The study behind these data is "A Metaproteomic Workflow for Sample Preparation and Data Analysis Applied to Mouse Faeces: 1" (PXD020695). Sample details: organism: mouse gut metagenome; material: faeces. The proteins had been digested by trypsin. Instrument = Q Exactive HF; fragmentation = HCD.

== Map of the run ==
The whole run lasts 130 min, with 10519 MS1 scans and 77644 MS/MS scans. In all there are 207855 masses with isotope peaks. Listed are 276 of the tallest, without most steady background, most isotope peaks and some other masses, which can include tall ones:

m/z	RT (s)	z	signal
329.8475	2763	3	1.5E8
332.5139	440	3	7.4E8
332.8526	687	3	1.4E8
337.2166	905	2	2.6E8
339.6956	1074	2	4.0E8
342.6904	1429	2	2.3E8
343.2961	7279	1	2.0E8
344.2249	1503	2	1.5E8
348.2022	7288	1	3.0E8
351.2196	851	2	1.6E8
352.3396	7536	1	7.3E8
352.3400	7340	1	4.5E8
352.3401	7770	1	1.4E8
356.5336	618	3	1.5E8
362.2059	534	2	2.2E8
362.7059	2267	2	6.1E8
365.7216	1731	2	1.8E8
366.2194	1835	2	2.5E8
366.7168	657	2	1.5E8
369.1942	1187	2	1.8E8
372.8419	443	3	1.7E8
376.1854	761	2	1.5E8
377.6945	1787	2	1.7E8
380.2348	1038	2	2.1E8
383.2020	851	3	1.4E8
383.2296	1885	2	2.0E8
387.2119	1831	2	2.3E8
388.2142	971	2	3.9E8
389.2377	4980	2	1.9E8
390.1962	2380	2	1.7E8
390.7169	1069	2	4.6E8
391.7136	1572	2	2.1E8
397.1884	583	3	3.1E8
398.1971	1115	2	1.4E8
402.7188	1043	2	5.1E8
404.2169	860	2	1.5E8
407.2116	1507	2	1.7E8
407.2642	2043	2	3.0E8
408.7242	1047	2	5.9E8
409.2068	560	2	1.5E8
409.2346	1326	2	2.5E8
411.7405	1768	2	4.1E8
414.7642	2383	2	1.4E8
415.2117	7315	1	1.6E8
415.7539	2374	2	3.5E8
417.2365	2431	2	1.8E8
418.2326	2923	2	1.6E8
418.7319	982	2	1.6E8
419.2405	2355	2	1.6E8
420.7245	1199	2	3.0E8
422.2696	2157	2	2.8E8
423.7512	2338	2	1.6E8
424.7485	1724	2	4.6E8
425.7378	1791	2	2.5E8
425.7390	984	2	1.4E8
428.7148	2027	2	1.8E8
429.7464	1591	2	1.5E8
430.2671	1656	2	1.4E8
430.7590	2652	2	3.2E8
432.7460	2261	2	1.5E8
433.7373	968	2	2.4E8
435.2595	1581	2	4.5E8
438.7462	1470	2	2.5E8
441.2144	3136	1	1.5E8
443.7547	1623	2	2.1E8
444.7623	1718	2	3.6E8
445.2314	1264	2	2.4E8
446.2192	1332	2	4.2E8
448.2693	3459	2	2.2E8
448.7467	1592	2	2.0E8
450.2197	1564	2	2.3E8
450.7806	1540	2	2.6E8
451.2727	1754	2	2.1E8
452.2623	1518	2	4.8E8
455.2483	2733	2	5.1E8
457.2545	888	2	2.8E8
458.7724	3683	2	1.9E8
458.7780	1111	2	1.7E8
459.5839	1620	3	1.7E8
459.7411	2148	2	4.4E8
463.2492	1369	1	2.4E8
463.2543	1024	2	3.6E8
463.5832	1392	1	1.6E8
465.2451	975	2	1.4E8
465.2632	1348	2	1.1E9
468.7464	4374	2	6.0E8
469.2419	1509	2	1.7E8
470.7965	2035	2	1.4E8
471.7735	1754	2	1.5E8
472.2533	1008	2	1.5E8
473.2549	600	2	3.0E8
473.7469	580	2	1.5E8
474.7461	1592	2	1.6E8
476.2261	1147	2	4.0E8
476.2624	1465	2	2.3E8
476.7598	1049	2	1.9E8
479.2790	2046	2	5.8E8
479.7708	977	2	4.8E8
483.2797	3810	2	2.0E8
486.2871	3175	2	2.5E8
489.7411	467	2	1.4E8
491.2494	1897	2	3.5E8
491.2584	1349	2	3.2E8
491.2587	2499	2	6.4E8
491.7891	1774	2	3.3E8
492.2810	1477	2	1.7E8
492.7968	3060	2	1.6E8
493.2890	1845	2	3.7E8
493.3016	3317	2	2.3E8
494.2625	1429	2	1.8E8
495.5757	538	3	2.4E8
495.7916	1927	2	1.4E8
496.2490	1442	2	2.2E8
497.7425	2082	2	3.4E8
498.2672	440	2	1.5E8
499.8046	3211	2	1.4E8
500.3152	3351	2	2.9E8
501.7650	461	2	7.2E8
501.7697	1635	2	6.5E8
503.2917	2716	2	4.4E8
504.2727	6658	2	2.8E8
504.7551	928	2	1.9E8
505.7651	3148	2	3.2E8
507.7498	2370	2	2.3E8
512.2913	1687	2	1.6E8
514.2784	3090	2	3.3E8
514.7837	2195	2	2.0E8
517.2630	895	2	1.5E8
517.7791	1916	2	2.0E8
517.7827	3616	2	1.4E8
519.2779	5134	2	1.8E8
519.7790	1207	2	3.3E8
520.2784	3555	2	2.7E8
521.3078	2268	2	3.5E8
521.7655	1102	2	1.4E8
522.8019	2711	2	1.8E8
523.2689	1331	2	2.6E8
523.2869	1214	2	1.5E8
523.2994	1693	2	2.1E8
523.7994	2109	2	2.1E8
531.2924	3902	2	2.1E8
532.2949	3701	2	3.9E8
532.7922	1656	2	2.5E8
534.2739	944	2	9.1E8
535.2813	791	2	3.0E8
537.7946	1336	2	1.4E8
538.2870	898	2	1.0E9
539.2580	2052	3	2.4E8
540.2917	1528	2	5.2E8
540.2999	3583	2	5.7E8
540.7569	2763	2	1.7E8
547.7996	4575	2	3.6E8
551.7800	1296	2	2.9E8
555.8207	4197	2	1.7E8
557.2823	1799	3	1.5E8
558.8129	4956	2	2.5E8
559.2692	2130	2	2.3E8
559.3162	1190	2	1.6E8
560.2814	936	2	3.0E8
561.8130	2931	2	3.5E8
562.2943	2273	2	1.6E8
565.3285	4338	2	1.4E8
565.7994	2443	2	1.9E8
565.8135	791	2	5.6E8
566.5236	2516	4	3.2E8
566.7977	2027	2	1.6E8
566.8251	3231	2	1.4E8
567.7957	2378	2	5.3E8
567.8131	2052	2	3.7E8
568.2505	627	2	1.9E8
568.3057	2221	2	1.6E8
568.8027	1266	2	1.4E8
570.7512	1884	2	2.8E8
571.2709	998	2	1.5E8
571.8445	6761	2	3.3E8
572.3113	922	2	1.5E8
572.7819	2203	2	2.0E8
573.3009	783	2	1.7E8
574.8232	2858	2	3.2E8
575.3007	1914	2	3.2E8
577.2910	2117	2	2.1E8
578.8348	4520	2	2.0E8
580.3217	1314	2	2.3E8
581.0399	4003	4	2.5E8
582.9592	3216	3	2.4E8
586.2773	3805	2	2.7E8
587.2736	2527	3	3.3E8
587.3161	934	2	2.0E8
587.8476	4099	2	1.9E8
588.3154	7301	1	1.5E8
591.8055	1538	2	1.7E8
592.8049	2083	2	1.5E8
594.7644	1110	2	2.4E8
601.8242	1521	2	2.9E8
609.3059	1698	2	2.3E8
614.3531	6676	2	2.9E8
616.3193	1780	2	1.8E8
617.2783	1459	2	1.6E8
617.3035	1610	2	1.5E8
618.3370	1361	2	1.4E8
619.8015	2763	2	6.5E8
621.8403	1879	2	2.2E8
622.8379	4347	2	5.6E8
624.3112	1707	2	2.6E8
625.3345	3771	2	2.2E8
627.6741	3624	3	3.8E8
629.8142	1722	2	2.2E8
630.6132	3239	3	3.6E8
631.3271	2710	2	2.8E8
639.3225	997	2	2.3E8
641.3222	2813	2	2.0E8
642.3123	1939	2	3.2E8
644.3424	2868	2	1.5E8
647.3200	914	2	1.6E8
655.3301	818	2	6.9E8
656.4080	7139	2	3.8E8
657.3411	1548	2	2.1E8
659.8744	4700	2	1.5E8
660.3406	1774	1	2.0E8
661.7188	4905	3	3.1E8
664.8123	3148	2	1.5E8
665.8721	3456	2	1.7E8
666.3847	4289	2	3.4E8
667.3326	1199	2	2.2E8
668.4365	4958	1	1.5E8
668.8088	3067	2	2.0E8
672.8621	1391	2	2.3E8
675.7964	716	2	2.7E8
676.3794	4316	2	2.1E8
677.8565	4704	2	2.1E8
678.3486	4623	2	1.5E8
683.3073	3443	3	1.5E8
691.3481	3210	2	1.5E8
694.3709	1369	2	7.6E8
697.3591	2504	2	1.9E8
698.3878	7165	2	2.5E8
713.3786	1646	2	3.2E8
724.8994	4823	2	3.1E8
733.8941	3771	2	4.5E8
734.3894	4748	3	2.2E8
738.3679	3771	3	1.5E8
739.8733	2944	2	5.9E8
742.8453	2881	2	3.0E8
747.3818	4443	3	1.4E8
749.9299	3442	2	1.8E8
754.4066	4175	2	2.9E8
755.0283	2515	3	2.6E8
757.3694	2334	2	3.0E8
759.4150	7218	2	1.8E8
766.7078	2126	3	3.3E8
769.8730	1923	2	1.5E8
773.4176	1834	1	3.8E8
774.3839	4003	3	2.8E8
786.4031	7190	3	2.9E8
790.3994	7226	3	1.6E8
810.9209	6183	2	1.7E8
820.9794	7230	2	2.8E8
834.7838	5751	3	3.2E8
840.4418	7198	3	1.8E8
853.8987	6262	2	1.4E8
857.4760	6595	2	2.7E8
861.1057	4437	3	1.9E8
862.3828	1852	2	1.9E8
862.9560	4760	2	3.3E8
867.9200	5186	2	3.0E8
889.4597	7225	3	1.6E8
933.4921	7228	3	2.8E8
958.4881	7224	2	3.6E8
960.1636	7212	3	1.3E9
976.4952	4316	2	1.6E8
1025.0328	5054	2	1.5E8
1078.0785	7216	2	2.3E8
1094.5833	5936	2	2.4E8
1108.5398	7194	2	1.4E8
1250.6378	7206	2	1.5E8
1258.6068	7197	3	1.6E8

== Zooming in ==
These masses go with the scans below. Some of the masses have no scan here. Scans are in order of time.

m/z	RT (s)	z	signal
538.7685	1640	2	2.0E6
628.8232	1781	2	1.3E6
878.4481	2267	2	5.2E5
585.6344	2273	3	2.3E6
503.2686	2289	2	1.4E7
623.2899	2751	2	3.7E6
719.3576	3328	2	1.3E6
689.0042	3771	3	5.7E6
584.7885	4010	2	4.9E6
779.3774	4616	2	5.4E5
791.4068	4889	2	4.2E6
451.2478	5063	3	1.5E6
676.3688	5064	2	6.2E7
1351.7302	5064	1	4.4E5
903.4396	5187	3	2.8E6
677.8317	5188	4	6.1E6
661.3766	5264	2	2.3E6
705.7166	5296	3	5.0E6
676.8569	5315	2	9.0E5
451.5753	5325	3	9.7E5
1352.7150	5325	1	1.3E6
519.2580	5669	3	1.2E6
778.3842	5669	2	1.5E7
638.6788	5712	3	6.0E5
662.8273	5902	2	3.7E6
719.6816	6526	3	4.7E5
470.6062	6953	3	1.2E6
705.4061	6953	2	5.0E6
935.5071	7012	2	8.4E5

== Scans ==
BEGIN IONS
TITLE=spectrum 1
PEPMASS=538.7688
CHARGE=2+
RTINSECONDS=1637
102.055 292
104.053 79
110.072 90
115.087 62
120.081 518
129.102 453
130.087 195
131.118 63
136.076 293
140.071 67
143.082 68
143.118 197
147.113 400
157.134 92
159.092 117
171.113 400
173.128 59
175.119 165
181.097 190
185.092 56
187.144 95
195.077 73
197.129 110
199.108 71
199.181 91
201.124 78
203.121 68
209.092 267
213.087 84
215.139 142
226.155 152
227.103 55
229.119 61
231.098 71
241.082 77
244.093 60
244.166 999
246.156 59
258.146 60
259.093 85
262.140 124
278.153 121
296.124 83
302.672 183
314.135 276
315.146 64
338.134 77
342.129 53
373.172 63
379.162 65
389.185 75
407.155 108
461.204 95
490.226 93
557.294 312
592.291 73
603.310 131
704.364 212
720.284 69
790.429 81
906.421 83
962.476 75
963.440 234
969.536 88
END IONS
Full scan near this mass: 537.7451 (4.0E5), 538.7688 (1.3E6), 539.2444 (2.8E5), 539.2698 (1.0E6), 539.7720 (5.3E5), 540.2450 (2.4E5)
Fragment matches: -
Ranked matches: no peptide assigned

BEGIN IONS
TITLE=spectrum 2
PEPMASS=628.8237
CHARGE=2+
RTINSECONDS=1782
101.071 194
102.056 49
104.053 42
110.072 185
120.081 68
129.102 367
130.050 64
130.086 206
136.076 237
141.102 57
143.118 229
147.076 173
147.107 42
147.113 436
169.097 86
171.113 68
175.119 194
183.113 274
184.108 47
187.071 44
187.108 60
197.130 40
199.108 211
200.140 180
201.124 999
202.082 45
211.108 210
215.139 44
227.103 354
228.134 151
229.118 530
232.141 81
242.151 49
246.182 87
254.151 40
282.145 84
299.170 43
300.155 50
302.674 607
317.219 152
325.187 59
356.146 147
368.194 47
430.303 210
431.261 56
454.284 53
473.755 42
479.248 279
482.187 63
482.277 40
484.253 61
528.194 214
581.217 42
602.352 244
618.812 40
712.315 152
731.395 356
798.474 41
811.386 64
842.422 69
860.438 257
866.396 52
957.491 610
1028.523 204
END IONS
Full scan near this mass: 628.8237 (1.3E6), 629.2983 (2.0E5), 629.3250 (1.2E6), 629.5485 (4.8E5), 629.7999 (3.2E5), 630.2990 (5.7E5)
Fragment matches: -
Ranked matches: no peptide assigned

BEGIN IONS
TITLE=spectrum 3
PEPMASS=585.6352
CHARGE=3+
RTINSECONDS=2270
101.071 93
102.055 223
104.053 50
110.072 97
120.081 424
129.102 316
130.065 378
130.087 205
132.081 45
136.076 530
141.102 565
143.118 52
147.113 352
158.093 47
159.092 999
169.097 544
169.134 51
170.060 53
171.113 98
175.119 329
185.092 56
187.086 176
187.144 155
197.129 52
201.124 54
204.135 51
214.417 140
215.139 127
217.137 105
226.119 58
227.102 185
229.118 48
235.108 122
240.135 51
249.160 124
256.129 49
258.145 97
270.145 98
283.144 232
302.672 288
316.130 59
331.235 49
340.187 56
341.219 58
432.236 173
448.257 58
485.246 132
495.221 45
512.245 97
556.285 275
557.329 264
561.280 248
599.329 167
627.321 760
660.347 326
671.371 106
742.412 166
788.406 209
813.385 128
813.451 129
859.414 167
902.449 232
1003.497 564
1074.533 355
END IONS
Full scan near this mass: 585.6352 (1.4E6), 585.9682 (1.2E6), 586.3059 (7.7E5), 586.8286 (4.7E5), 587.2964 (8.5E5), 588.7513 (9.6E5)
Fragment matches:
- 147.113: y1
- 331.235: y3
- 557.329: y5
- 671.371: y6
- 742.412: y7
- 813.451: y8
- 485.246: b4
- 556.285: b5
- 627.321: b6
- 129.102: y1-H2O
- 130.087: y1-NH3
- 201.124: y2-NH3
- 599.329: a6
- 340.187: PEL internal
- 101.071: Q immonium
- 102.055: E immonium
- 159.092: W immonium
Ranked matches:
1) RAEQAAWEAANPELAK (0.99)

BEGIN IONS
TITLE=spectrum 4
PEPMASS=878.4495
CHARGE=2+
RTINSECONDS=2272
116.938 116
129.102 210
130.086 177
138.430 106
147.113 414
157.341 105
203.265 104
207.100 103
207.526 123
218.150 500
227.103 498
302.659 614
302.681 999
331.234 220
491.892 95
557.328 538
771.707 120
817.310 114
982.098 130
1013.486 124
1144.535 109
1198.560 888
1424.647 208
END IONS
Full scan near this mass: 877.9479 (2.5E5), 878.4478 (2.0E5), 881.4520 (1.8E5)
Fragment matches:
- 147.113: y1
- 218.150: y2
- 331.234: y3
- 557.328: y5
- 1013.486: b9
- 1198.560: b11
- 1424.647: b13
- 129.102: y1-H2O
- 130.086: y1-NH3
- 227.103: PE internal
Ranked matches:
1) RAEQAAWEAANPELAK picked at isotope +1 (0.90)

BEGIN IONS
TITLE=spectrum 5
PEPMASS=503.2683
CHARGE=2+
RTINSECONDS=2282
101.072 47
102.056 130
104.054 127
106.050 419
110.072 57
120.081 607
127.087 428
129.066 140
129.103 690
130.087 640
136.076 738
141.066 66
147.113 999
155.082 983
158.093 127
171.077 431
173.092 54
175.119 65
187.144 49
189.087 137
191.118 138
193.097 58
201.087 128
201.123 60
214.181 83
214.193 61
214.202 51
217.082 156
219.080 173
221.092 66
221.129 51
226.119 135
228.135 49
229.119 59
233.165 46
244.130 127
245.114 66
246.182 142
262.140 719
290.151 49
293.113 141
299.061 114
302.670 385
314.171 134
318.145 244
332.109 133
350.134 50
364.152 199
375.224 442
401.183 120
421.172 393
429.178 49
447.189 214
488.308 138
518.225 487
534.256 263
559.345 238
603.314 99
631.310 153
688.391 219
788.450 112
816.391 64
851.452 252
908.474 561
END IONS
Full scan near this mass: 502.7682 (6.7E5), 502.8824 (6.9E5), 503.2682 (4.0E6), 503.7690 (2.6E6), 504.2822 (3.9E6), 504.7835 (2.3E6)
Fragment matches:
- 147.113: y1
- 262.140: y2
- 375.224: y3
- 788.450: y7
- 217.082: b2
- 129.103: y1-H2O
- 130.087: y1-NH3
- 244.130: y2-H2O
- 245.114: y2-NH3
- 189.087: a2
Ranked matches:
1) TDLDGKIDK picked at isotope +1 (0.35)
2) TDDLLNSVK picked at isotope +1 (0.25)
3) EMKEIIDK (0.10)
More than one peptide fits the precursor and some of the fragments.

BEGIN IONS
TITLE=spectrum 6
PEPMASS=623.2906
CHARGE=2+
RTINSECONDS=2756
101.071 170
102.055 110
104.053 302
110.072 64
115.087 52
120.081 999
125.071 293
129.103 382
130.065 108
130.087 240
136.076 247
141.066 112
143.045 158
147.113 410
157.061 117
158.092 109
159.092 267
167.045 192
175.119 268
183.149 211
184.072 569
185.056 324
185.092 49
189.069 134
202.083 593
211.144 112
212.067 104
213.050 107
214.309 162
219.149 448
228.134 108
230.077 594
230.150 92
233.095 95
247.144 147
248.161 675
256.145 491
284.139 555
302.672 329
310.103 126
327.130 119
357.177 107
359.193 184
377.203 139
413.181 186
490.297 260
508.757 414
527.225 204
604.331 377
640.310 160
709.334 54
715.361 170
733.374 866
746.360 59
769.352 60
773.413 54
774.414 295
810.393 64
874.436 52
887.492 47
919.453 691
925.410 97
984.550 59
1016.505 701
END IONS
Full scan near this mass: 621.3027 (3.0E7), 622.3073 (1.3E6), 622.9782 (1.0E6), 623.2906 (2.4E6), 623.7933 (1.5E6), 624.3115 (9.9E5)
Fragment matches:
- 147.113: y1
- 248.161: y2
- 377.203: y3
- 604.331: y5
- 302.672: y5²⁺
- 733.374: y6
- 919.453: y7
- 1016.505: y8
- 508.757: y8²⁺
- 230.077: b2
- 327.130: b3
- 129.103: y1-H2O
- 130.087: y1-NH3
- 230.150: y2-H2O
- 359.193: y3-H2O
- 715.361: y6-H2O
- 212.067: b2-H2O
- 213.050: b2-NH3
- 310.103: b3-NH3
- 202.083: a2
- 228.134: NI internal
- 256.145: PW-CO internal
- 284.139: PW internal
- 357.177: ENI internal
- 413.181: PWE internal
- 527.225: PWEN internal
- 640.310: PWENI internal
- 769.352: PWENIE internal
- 102.055: E immonium
- 159.092: W immonium
Ranked matches:
1) NDPWENIETK (0.99)

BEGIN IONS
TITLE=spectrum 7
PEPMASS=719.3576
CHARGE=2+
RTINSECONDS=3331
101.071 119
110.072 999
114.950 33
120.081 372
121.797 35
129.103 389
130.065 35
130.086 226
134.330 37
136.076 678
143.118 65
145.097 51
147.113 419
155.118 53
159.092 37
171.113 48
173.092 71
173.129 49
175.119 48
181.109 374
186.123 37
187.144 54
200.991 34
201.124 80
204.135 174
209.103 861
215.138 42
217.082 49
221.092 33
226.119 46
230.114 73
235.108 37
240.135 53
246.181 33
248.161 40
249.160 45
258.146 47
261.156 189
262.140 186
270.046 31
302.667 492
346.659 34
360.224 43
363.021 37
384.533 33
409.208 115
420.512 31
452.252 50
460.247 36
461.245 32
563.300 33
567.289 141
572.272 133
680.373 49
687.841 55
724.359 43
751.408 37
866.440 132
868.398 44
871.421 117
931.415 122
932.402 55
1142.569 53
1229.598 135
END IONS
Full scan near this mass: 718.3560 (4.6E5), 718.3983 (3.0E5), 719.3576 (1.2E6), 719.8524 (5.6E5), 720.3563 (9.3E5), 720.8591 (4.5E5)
Fragment matches:
- 147.113: y1
- 262.140: y2
- 409.208: y3
- 572.272: y4
- 871.421: y7
- 1142.569: y10
- 1229.598: y11
- 209.103: b2
- 567.289: b6
- 680.373: b7
- 751.408: b8
- 866.440: b9
- 129.103: y1-H2O
- 130.086: y1-NH3
- 181.109: a2
- 143.118: AV-CO internal
- 145.097: TA-CO internal
- 171.113: AV internal
- 173.092: TA internal
- 110.072: H immonium
- 120.081: F immonium
- 136.076: Y immonium
Ranked matches:
1) HASTAVIADYFDK (0.99)

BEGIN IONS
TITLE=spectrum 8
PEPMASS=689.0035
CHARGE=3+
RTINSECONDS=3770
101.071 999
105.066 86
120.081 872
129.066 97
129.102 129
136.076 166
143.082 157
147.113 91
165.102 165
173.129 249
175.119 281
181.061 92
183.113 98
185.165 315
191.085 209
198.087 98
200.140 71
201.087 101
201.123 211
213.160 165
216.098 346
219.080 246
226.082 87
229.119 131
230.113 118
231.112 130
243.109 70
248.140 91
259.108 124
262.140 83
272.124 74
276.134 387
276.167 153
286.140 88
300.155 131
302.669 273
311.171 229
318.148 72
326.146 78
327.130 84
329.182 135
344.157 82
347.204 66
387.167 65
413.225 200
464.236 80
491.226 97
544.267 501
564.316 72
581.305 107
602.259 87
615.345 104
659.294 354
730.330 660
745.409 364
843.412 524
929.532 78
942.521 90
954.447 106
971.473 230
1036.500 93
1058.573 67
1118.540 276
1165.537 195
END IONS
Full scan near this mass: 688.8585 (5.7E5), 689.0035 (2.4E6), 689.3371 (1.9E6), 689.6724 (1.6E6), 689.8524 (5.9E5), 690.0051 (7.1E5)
Fragment matches:
- 175.119: y1
- 276.167: y2
- 413.225: y3
- 544.267: y4
- 659.294: y5
- 730.330: y6
- 843.412: y7
- 971.473: y8
- 1118.540: y9
- 201.123: b2
- 329.182: b3
- 954.447: y8-NH3
- 183.113: b2-H2O
- 311.171: b3-H2O
- 173.129: a2
- 198.087: SQ-H2O internal
- 216.098: SQ internal
- 230.113: TQ internal
- 243.109: QN internal
- 248.140: QF-CO internal
- 276.134: QF internal
- 300.155: LAD internal
- 326.146: QNT-H2O internal
- 344.157: QNT internal
- 491.226: SQFQ internal
- 101.071: Q immonium
- 120.081: F immonium
Ranked matches:
1) LSQFQNTQFQLADMHTR (0.99)

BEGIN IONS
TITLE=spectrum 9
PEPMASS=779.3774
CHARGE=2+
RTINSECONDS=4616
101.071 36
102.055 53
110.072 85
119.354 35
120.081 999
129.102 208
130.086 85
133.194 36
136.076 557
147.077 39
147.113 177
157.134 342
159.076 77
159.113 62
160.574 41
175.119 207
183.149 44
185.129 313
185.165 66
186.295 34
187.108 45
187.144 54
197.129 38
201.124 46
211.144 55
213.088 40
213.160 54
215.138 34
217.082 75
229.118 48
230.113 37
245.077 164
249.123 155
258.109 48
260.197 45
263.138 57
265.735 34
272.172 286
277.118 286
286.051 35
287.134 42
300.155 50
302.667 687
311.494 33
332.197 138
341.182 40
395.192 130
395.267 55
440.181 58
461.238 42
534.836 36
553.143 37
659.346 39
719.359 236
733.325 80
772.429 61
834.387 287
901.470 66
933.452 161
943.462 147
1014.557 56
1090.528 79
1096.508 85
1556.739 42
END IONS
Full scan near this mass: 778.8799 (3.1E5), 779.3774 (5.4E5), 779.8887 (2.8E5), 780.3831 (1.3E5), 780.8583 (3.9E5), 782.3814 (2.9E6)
Fragment matches:
- 147.113: y1
- 260.197: y2
- 719.359: y7
- 834.387: y8
- 933.452: y9
- 1096.508: y10
- 185.129: b2
- 332.197: b3
- 461.238: b4
- 129.102: y1-H2O
- 130.086: y1-NH3
- 157.134: a2
- 1556.739: precursor
- 159.076: GT internal
- 217.082: TD internal
- 245.077: DE internal
- 249.123: FE-CO internal
- 263.138: YV internal
- 277.118: FE internal
- 440.181: FEY internal
- 102.055: E immonium
- 120.081: F immonium
- 136.076: Y immonium
Ranked matches:
1) ALFEYVDGGTDELK picked at isotope +1 (0.99)

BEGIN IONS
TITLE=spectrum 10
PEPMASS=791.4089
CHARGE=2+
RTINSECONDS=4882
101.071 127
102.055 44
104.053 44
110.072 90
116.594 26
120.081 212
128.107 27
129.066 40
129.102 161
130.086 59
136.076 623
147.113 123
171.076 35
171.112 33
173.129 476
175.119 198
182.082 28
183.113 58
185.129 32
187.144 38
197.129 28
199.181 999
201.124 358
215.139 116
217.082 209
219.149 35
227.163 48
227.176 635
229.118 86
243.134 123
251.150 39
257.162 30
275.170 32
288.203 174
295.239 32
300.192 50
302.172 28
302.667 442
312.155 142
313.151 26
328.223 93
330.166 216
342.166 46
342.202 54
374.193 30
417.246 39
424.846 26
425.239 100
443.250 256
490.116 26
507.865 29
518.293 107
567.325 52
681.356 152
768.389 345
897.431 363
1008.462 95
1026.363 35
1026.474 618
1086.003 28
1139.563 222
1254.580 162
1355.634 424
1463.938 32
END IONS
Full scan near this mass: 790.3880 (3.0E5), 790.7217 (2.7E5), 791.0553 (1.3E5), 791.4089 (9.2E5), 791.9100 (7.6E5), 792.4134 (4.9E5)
Fragment matches:
- 175.119: y1
- 288.203: y2
- 417.246: y3
- 518.293: y4
- 681.356: y5
- 768.389: y6
- 897.431: y7
- 1026.474: y8
- 1139.563: y9
- 1254.580: y10
- 1355.634: y11
- 227.176: b2
- 328.223: b3
- 443.250: b4
- 1008.462: y8-H2O
- 425.239: b4-H2O
- 199.181: a2
- 187.144: LT-CO internal
- 197.129: LT-H2O internal
- 201.124: DI-CO internal
- 215.139: LT internal
- 217.082: TD internal
- 229.118: DI internal
- 243.134: IE internal
- 312.155: LTD-H2O internal
- 330.166: LTD internal
- 102.055: E immonium
- 136.076: Y immonium
Ranked matches:
1) LLTDIEESYTELR (0.99)

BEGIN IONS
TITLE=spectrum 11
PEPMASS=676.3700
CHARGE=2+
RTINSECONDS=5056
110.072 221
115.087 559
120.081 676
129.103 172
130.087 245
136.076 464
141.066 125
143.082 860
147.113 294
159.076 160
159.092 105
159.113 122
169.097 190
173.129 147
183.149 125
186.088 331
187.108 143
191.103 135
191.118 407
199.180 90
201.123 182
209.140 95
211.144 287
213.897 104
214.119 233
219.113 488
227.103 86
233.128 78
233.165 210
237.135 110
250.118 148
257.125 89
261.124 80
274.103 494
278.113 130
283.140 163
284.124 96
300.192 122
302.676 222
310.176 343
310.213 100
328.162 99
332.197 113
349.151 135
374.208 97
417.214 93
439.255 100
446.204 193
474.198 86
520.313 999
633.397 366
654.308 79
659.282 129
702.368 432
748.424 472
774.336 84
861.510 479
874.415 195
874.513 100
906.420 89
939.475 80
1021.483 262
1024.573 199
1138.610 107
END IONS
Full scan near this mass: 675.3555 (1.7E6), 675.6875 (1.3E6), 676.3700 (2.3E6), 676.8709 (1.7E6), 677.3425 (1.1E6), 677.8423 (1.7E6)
Fragment matches:
- 147.113: y1
- 310.176: y2
- 520.313: y4
- 633.397: y5
- 748.424: y6
- 861.510: y7
- 1024.573: y8
- 1138.610: y9
- 143.082: b2
- 214.119: b3
- 328.162: b4
- 129.103: y1-H2O
- 130.087: y1-NH3
- 474.198: b5-NH3
- 115.087: a2
- 183.149: LP-CO internal
- 186.088: AN internal
- 211.144: LP internal
- 250.118: NY-CO internal
- 257.125: AAN internal
- 278.113: NY internal
- 349.151: ANY internal
- 374.208: PLY internal
- 439.255: LDLP internal
- 136.076: Y immonium
Ranked matches:
1) AAANYLDLPLYK (0.99)

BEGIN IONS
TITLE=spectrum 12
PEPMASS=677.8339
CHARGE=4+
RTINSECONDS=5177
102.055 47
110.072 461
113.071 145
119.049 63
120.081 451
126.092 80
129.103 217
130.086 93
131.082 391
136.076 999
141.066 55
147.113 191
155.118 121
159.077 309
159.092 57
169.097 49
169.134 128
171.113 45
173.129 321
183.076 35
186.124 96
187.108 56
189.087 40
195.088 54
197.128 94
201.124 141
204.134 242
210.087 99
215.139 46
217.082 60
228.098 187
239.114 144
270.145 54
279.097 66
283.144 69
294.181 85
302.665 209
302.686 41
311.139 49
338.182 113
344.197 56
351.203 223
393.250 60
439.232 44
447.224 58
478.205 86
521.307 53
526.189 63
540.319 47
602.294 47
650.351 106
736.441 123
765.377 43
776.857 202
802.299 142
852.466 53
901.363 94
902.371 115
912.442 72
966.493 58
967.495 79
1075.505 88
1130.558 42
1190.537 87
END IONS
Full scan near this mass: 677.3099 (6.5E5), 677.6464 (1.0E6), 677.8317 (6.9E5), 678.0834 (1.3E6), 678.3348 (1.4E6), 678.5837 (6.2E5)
Fragment matches:
- 147.113: y1
- 204.134: y2
- 351.203: y3
- 521.307: y5
- 650.351: y6
- 765.377: y7
- 912.442: y8
- 1075.505: y9
- 1190.537: y10
- 776.857: y14²⁺
- 159.077: b2
- 129.103: y1-H2O
- 130.086: y1-NH3
- 186.124: y2-H2O
- 187.108: y2-NH3
- 141.066: b2-H2O
- 228.098: b3-H2O
- 131.082: a2
- 169.097: PA internal
- 169.134: PV-CO internal
- 171.113: GL internal
- 173.129: SL-CO internal
- 195.088: GH internal
- 197.128: PV internal
- 201.124: SL internal
- 239.114: HT internal
- 279.097: DY internal
- 283.144: YF-CO internal
- 294.181: PVP internal
- 311.139: YF internal
- 338.182: TVH internal
- 439.232: TVHT internal
- 447.224: EGLF internal
- 478.205: PAGHD internal
- 102.055: E immonium
- 110.072: H immonium
- 120.081: F immonium
- 136.076: Y immonium
Ranked matches:
1) ASSLYTVHTPVPAGHDYFDEGLFGK (0.90)

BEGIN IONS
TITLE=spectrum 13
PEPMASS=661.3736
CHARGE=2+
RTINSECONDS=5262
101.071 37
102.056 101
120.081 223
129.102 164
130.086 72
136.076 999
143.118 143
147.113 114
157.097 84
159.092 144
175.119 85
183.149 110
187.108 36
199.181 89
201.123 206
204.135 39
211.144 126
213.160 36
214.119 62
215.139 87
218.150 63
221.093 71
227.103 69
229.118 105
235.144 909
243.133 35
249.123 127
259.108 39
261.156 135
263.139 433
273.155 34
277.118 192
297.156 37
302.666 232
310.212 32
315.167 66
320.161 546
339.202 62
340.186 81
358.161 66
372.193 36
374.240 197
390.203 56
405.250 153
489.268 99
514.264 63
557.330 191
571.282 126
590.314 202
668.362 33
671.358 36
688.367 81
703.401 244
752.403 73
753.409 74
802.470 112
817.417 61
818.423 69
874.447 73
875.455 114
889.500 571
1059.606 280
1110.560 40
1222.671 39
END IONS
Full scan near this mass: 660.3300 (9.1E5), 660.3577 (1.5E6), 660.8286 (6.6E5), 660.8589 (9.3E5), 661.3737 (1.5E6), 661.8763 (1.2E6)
Fragment matches:
- 147.113: y1
- 204.135: y2
- 261.156: y3
- 374.240: y4
- 489.268: y5
- 590.314: y6
- 703.401: y7
- 802.470: y8
- 889.500: y9
- 1059.606: y11
- 1222.671: y12
- 263.139: b2
- 320.161: b3
- 129.102: y1-H2O
- 130.086: y1-NH3
- 187.108: y2-NH3
- 235.144: a2
- 201.123: IS internal
- 213.160: VI internal
- 215.139: IT internal
- 221.093: YG internal
- 229.118: DL internal
- 136.076: Y immonium
Ranked matches:
1) VYGISVITDLGGK (0.99)

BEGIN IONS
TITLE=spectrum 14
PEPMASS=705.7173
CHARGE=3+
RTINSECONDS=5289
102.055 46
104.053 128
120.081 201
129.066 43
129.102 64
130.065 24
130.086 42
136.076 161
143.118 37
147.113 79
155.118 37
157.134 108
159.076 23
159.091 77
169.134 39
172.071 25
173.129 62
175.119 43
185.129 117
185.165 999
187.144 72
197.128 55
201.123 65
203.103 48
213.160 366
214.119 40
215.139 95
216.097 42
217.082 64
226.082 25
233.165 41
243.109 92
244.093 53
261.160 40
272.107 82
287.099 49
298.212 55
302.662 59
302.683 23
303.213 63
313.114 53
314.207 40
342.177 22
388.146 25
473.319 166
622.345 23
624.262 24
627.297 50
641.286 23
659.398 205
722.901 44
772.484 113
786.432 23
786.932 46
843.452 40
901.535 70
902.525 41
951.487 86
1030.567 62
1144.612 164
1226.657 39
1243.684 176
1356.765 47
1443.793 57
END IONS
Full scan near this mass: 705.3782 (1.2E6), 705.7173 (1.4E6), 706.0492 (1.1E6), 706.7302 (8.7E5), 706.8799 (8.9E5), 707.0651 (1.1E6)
Fragment matches:
- 147.113: y1
- 303.213: y2
- 473.319: y4
- 659.398: y5
- 772.484: y6
- 1030.567: y8
- 1144.612: y9
- 1243.684: y10
- 622.345: y10²⁺
- 1356.765: y11
- 1443.793: y12
- 786.432: y14²⁺
- 843.452: y15²⁺
- 951.487: y17²⁺
- 213.160: b2
- 314.207: b3
- 129.102: y1-H2O
- 130.086: y1-NH3
- 1226.657: y10-NH3
- 185.165: a2
- 129.066: GA internal
- 159.076: AS internal
- 172.071: NG internal
- 173.129: SI-CO internal
- 187.144: LT-CO internal
- 197.128: LT-H2O internal
- 201.123: SI internal
- 214.119: VN internal
- 215.139: LT internal
- 216.097: GAS internal
- 217.082: TD internal
- 226.082: NE-H2O internal
- 243.109: NGA internal
- 244.093: NE internal
- 287.099: DNG internal
- 388.146: TDNG internal
- 102.055: E immonium
- 159.091: W immonium
- 786.932: y14²⁺ iso1
Ranked matches:
1) VLTDNGASIVNEEIWGLRK picked at isotope +1 (0.99)

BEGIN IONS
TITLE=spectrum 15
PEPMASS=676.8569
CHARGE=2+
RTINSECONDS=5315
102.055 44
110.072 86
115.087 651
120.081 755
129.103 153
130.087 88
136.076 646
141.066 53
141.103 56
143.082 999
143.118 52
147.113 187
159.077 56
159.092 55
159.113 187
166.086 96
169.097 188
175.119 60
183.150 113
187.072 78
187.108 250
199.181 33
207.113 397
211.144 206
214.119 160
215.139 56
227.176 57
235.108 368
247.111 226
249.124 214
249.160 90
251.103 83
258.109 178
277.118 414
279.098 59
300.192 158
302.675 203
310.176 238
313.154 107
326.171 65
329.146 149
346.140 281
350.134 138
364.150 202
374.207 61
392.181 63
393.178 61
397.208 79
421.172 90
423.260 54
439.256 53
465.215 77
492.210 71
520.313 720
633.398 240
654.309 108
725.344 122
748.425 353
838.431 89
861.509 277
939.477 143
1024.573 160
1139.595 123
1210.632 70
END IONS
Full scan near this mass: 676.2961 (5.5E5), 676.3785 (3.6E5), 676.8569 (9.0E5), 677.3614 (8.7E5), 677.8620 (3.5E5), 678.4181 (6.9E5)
Against scan 11, the neutral mass is about 0.97 Da heavier. Shared peaks include that scan's b3, y1, y2, y4, y5, y6, y7 and y8. Moved by the same mass: scan 11's b4 to 329.146, y9 to 1139.595.
Fragment matches:
- 147.113: y1
- 310.176: y2
- 423.260: y3
- 520.313: y4
- 633.398: y5
- 748.425: y6
- 861.509: y7
- 1024.573: y8
- 1139.595: y9
- 1210.632: y10
- 143.082: b2
- 214.119: b3
- 329.146: b4
- 492.210: b5
- 129.103: y1-H2O
- 130.087: y1-NH3
- 115.087: a2
- 159.077: AN[+0.9840]-CO internal
- 183.150: LP-CO internal
- 187.072: AN[+0.9840] internal
- 211.144: LP internal
- 251.103: N[+0.9840]Y-CO internal
- 258.109: AAN[+0.9840] internal
- 279.098: N[+0.9840]Y internal
- 326.171: DLP internal
- 350.134: AN[+0.9840]Y internal
- 374.207: PLY internal
- 392.181: N[+0.9840]YL internal
- 421.172: AAN[+0.9840]Y internal
- 439.256: LDLP internal
- 136.076: Y immonium
Ranked matches:
1) AAAN[+0.9840]YLDLPLYK (0.99)

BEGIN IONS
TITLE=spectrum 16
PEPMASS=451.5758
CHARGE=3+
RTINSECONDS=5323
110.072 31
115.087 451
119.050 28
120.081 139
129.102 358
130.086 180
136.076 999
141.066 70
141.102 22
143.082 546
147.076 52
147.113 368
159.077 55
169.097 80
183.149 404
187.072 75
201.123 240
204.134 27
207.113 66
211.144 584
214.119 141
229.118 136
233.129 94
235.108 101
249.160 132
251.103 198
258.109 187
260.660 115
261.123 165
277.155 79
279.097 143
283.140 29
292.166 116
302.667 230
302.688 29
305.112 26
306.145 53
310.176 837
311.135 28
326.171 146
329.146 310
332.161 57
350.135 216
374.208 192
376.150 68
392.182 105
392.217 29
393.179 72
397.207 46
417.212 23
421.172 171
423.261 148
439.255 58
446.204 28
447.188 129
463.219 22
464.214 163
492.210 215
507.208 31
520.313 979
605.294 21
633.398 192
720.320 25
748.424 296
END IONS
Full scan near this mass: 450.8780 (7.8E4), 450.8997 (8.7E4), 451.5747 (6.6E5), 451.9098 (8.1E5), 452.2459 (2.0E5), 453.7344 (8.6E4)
The same neutral mass as scan 15, at another charge and at about the same time. The peaks in common include scan 15's b4, b5, y1, y2, y3, y4, y5 and y6.
Fragment matches:
- 147.113: y1
- 310.176: y2
- 423.261: y3
- 520.313: y4
- 260.660: y4²⁺
- 633.398: y5
- 748.424: y6
- 143.082: b2
- 214.119: b3
- 329.146: b4
- 492.210: b5
- 605.294: b6
- 720.320: b7
- 129.102: y1-H2O
- 130.086: y1-NH3
- 292.166: y2-H2O
- 147.076: y2-NH3²⁺
- 311.135: b4-H2O
- 115.087: a2
- 464.214: a5
- 159.077: AN[+0.9840]-CO internal
- 183.149: LP-CO internal
- 187.072: AN[+0.9840] internal
- 201.123: LD-CO internal
- 211.144: LP internal
- 229.118: LD internal
- 249.160: YL-CO internal
- 251.103: N[+0.9840]Y-CO internal
- 258.109: AAN[+0.9840] internal
- 277.155: YL internal
- 279.097: N[+0.9840]Y internal
- 326.171: DLP internal
- 350.135: AN[+0.9840]Y internal
- 374.208: PLY internal
- 392.182: N[+0.9840]YL internal
- 421.172: AAN[+0.9840]Y internal
- 439.255: LDLP internal
- 463.219: AN[+0.9840]YL internal
- 507.208: N[+0.9840]YLD internal
- 136.076: Y immonium
Ranked matches:
1) AAAN[+0.9840]YLDLPLYK (0.99)

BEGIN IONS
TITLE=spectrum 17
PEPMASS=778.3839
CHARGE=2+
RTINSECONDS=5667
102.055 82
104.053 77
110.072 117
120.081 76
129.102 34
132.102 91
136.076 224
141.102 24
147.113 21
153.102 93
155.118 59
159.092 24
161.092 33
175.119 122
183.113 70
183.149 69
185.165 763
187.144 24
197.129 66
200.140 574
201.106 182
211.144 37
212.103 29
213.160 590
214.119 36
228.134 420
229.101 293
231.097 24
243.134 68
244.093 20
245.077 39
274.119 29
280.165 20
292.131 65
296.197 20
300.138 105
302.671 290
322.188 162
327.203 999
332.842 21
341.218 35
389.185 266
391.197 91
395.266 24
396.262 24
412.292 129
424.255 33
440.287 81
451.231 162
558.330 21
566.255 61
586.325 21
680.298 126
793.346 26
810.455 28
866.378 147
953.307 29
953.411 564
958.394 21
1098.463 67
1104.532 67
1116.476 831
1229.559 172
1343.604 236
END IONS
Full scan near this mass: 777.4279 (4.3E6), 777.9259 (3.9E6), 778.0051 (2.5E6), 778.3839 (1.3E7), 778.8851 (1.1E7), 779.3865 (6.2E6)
Fragment matches:
- 175.119: y1
- 322.188: y2
- 451.231: y3
- 566.255: y4
- 680.298: y5
- 866.378: y6
- 953.411: y7
- 1116.476: y8
- 1229.559: y9
- 1343.604: y10
- 213.160: b2
- 327.203: b3
- 440.287: b4
- 1098.463: y8-H2O
- 586.325: b5-NH3
- 185.165: a2
- 412.292: a4
- 200.140: IN-CO internal
- 228.134: IN internal
- 245.077: DE internal
- 274.119: SW internal
- 341.218: INI internal
- 391.197: NIY internal
- 102.055: E immonium
- 120.081: F immonium
- 136.076: Y immonium
- 159.092: W immonium
Ranked matches:
1) VINIYSWNDEFR (0.99)

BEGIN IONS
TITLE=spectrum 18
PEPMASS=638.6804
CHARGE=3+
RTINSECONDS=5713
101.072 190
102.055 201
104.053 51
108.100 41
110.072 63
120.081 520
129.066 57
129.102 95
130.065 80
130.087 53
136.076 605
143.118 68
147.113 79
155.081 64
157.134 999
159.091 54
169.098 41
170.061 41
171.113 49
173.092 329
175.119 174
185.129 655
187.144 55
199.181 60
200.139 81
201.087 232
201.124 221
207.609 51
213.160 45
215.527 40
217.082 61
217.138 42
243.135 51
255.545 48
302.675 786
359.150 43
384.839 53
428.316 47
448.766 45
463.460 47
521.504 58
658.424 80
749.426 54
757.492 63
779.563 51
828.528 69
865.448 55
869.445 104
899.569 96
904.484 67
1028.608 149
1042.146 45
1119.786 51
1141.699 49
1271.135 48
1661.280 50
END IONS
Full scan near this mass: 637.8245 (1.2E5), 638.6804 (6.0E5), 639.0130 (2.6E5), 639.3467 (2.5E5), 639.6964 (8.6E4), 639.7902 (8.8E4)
Fragment matches:
- 147.113: y1
- 658.424: y5
- 757.492: y6
- 828.528: y7
- 899.569: y8
- 1028.608: y9
- 1141.699: y10
- 865.448: y16²⁺
- 185.129: b2
- 129.102: y1-H2O
- 130.087: y1-NH3
- 200.139: y3-NH3²⁺
- 157.134: a2
- 102.055: E immonium
Ranked matches:
1) ALAETDGDIEAAVEILRK (0.90)

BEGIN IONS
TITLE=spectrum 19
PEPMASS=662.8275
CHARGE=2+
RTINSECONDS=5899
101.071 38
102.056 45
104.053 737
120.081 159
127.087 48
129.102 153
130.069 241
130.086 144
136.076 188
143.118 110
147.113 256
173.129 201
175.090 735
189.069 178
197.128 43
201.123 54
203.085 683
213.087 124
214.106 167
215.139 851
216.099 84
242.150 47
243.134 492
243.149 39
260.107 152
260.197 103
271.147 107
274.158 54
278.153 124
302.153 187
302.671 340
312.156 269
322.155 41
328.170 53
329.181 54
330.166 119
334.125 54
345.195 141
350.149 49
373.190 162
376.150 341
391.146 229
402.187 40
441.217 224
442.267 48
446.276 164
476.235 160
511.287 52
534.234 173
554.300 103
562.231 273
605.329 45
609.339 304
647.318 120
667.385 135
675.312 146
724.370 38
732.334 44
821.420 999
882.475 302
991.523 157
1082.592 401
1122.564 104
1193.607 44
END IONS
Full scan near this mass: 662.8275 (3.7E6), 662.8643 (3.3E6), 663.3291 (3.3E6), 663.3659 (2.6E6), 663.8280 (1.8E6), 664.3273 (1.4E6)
Fragment matches:
- 147.113: y1
- 260.197: y2
- 446.276: y3
- 609.339: y4
- 724.370: y5
- 821.420: y6
- 991.523: y8
- 1122.564: y9
- 1193.607: y10
- 203.085: b2
- 334.125: b3
- 391.146: b4
- 129.102: y1-H2O
- 130.086: y1-NH3
- 175.090: a2
- 260.107: AMG internal
- 302.153: MGI internal
- 373.190: AMGI internal
- 376.150: PDY internal
- 562.231: PDYW internal
- 675.312: PDYWI internal
- 104.053: M immonium
- 136.076: Y immonium
Ranked matches:
1) MAMGIPDYWIK (0.99)

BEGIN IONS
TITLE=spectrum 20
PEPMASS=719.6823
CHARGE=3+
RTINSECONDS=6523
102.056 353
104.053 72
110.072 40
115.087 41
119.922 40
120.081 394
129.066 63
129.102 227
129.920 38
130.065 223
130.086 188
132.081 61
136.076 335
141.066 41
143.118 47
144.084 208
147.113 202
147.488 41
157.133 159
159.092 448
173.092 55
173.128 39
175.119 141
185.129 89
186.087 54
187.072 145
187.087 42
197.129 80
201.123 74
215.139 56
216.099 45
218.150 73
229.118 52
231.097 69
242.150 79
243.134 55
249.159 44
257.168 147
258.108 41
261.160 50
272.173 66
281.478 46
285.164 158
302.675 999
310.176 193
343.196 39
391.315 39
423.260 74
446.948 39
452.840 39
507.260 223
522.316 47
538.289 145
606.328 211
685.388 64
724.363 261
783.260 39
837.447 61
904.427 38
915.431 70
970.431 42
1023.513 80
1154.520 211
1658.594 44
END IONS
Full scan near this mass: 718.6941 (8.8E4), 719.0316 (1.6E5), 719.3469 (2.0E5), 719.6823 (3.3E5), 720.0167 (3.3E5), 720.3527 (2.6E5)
Fragment matches:
- 147.113: y1
- 310.176: y2
- 423.260: y3
- 538.289: y4
- 724.363: y5
- 837.447: y6
- 1023.513: y8
- 185.129: b2
- 242.150: b3
- 129.102: y1-H2O
- 130.086: y1-NH3
- 915.431: b10-H2O
- 157.133: a2
- 258.108: EAG internal
- 102.056: E immonium
- 104.053: M immonium
- 136.076: Y immonium
- 159.092: W immonium
Ranked matches:
1) LAGMTGTAETEAGELWDIYK picked at isotope +1 (0.90)

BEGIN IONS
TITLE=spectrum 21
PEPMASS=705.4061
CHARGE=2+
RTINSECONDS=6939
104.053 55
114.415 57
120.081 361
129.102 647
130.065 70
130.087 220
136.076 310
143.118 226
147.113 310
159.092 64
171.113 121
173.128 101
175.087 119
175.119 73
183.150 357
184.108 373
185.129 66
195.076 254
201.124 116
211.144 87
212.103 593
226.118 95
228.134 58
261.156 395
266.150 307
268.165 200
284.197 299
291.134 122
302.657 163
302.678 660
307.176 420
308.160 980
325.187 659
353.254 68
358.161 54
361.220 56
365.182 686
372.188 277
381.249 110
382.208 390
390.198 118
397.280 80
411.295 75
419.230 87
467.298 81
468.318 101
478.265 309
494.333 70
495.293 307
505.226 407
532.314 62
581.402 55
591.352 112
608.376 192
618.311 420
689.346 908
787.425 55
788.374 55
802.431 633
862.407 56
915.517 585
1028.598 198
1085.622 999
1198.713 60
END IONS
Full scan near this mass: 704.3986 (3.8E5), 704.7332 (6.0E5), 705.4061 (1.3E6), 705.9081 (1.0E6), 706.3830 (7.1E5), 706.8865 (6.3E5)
Fragment matches:
- 147.113: y1
- 261.156: y2
- 390.198: y3
- 505.226: y4
- 618.311: y5
- 689.346: y6
- 802.431: y7
- 915.517: y8
- 1028.598: y9
- 1085.622: y10
- 1198.713: y11
- 212.103: b2
- 325.187: b3
- 382.208: b4
- 495.293: b5
- 608.376: b6
- 129.102: y1-H2O
- 130.087: y1-NH3
- 372.188: y3-H2O
- 195.076: b2-NH3
- 307.176: b3-H2O
- 308.160: b3-NH3
- 365.182: b4-NH3
- 478.265: b5-NH3
- 591.352: b6-NH3
- 184.108: a2
- 467.298: a5
- 143.118: LG-CO internal
- 171.113: LG internal
- 183.150: PL-CO internal
- 185.129: IA internal
- 211.144: PL internal
- 268.165: PLG internal
- 284.197: LGL internal
- 358.161: LDE internal
- 381.249: PLGL internal
- 397.280: LGLL internal
- 411.295: LLIA internal
- 494.333: PLGLL internal
Ranked matches:
1) NPLGLLIALDENK (0.50)
2) NPLGLIIALDENK (0.50)
I/L variants: identical fragment masses.

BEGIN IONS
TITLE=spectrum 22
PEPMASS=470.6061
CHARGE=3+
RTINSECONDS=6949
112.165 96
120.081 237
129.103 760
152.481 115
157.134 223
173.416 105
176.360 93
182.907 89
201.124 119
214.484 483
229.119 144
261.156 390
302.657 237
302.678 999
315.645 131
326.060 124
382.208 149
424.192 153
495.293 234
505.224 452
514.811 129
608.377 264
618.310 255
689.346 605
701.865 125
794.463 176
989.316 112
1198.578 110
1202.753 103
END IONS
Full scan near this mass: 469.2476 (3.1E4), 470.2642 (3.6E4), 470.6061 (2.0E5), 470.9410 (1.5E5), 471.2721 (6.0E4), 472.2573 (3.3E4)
Fragment matches:
- 261.156: y2
- 505.224: y4
- 618.310: y5
- 689.346: y6
- 382.208: b4
- 495.293: b5
- 608.377: b6
- 129.103: y1-H2O
Ranked matches:
1) NPLGLLIALDENK (0.50)
2) NPLGLIIALDENK (0.50)
I/L variants: identical fragment masses.

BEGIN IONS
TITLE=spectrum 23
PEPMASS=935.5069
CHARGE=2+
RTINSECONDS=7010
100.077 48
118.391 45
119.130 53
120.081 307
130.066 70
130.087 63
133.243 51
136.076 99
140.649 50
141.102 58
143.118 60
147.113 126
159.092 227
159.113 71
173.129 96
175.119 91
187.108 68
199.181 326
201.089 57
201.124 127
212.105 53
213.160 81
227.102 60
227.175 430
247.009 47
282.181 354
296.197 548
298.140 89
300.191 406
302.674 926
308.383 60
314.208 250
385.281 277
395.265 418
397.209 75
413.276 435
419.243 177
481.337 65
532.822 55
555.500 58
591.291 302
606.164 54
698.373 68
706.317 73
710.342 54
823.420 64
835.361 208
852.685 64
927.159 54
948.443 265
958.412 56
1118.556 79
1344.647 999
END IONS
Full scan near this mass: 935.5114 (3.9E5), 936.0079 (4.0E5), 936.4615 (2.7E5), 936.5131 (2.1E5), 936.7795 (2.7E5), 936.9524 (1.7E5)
Fragment matches:
- 175.119: y1
- 419.243: y3
- 591.291: y5
- 706.317: y6
- 835.361: y7
- 948.443: y8
- 1118.556: y10
- 1344.647: y12
- 227.175: b2
- 314.208: b3
- 413.276: b4
- 296.197: b3-H2O
- 395.265: b4-H2O
- 199.181: a2
- 385.281: a4
- 159.113: SV-CO internal
- 173.129: LS-CO internal
- 187.108: SV internal
- 201.089: EA internal
- 201.124: LS internal
- 213.160: VL internal
- 227.102: PE internal
- 282.181: LSV-H2O internal
- 298.140: PEA internal
- 300.191: LSV internal
- 397.209: PEAV internal
Ranked matches:
1) ILSVLPEAVIEDGDIMR (0.99)

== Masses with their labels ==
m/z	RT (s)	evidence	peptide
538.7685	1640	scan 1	unassigned
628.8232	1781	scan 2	unassigned
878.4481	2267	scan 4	RAEQAAWEAANPELAK picked at isotope +1
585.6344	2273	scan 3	RAEQAAWEAANPELAK
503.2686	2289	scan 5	TDLDGKIDK picked at isotope +1 (only a guess)
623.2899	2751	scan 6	NDPWENIETK
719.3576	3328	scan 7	HASTAVIADYFDK
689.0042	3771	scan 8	LSQFQNTQFQLADMHTR
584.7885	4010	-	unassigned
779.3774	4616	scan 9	ALFEYVDGGTDELK picked at isotope +1
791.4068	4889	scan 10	LLTDIEESYTELR
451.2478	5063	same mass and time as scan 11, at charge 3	AAANYLDLPLYK
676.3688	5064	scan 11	AAANYLDLPLYK
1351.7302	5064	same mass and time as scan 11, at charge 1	AAANYLDLPLYK
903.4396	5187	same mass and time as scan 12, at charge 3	ASSLYTVHTPVPAGHDYFDEGLFGK
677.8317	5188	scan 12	ASSLYTVHTPVPAGHDYFDEGLFGK
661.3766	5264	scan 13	VYGISVITDLGGK
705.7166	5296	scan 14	VLTDNGASIVNEEIWGLRK picked at isotope +1
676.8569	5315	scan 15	AAAN[+0.9840]YLDLPLYK
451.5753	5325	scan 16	AAAN[+0.9840]YLDLPLYK
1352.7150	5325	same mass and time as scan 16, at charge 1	AAAN[+0.9840]YLDLPLYK
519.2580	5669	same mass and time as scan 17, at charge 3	VINIYSWNDEFR
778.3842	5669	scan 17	VINIYSWNDEFR
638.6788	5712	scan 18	ALAETDGDIEAAVEILRK
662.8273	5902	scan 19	MAMGIPDYWIK
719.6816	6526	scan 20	LAGMTGTAETEAGELWDIYK picked at isotope +1
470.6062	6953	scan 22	NPLGLLIALDENK (I or L uncertain)
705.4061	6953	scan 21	NPLGLLIALDENK (I or L uncertain)
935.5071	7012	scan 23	ILSVLPEAVIEDGDIMR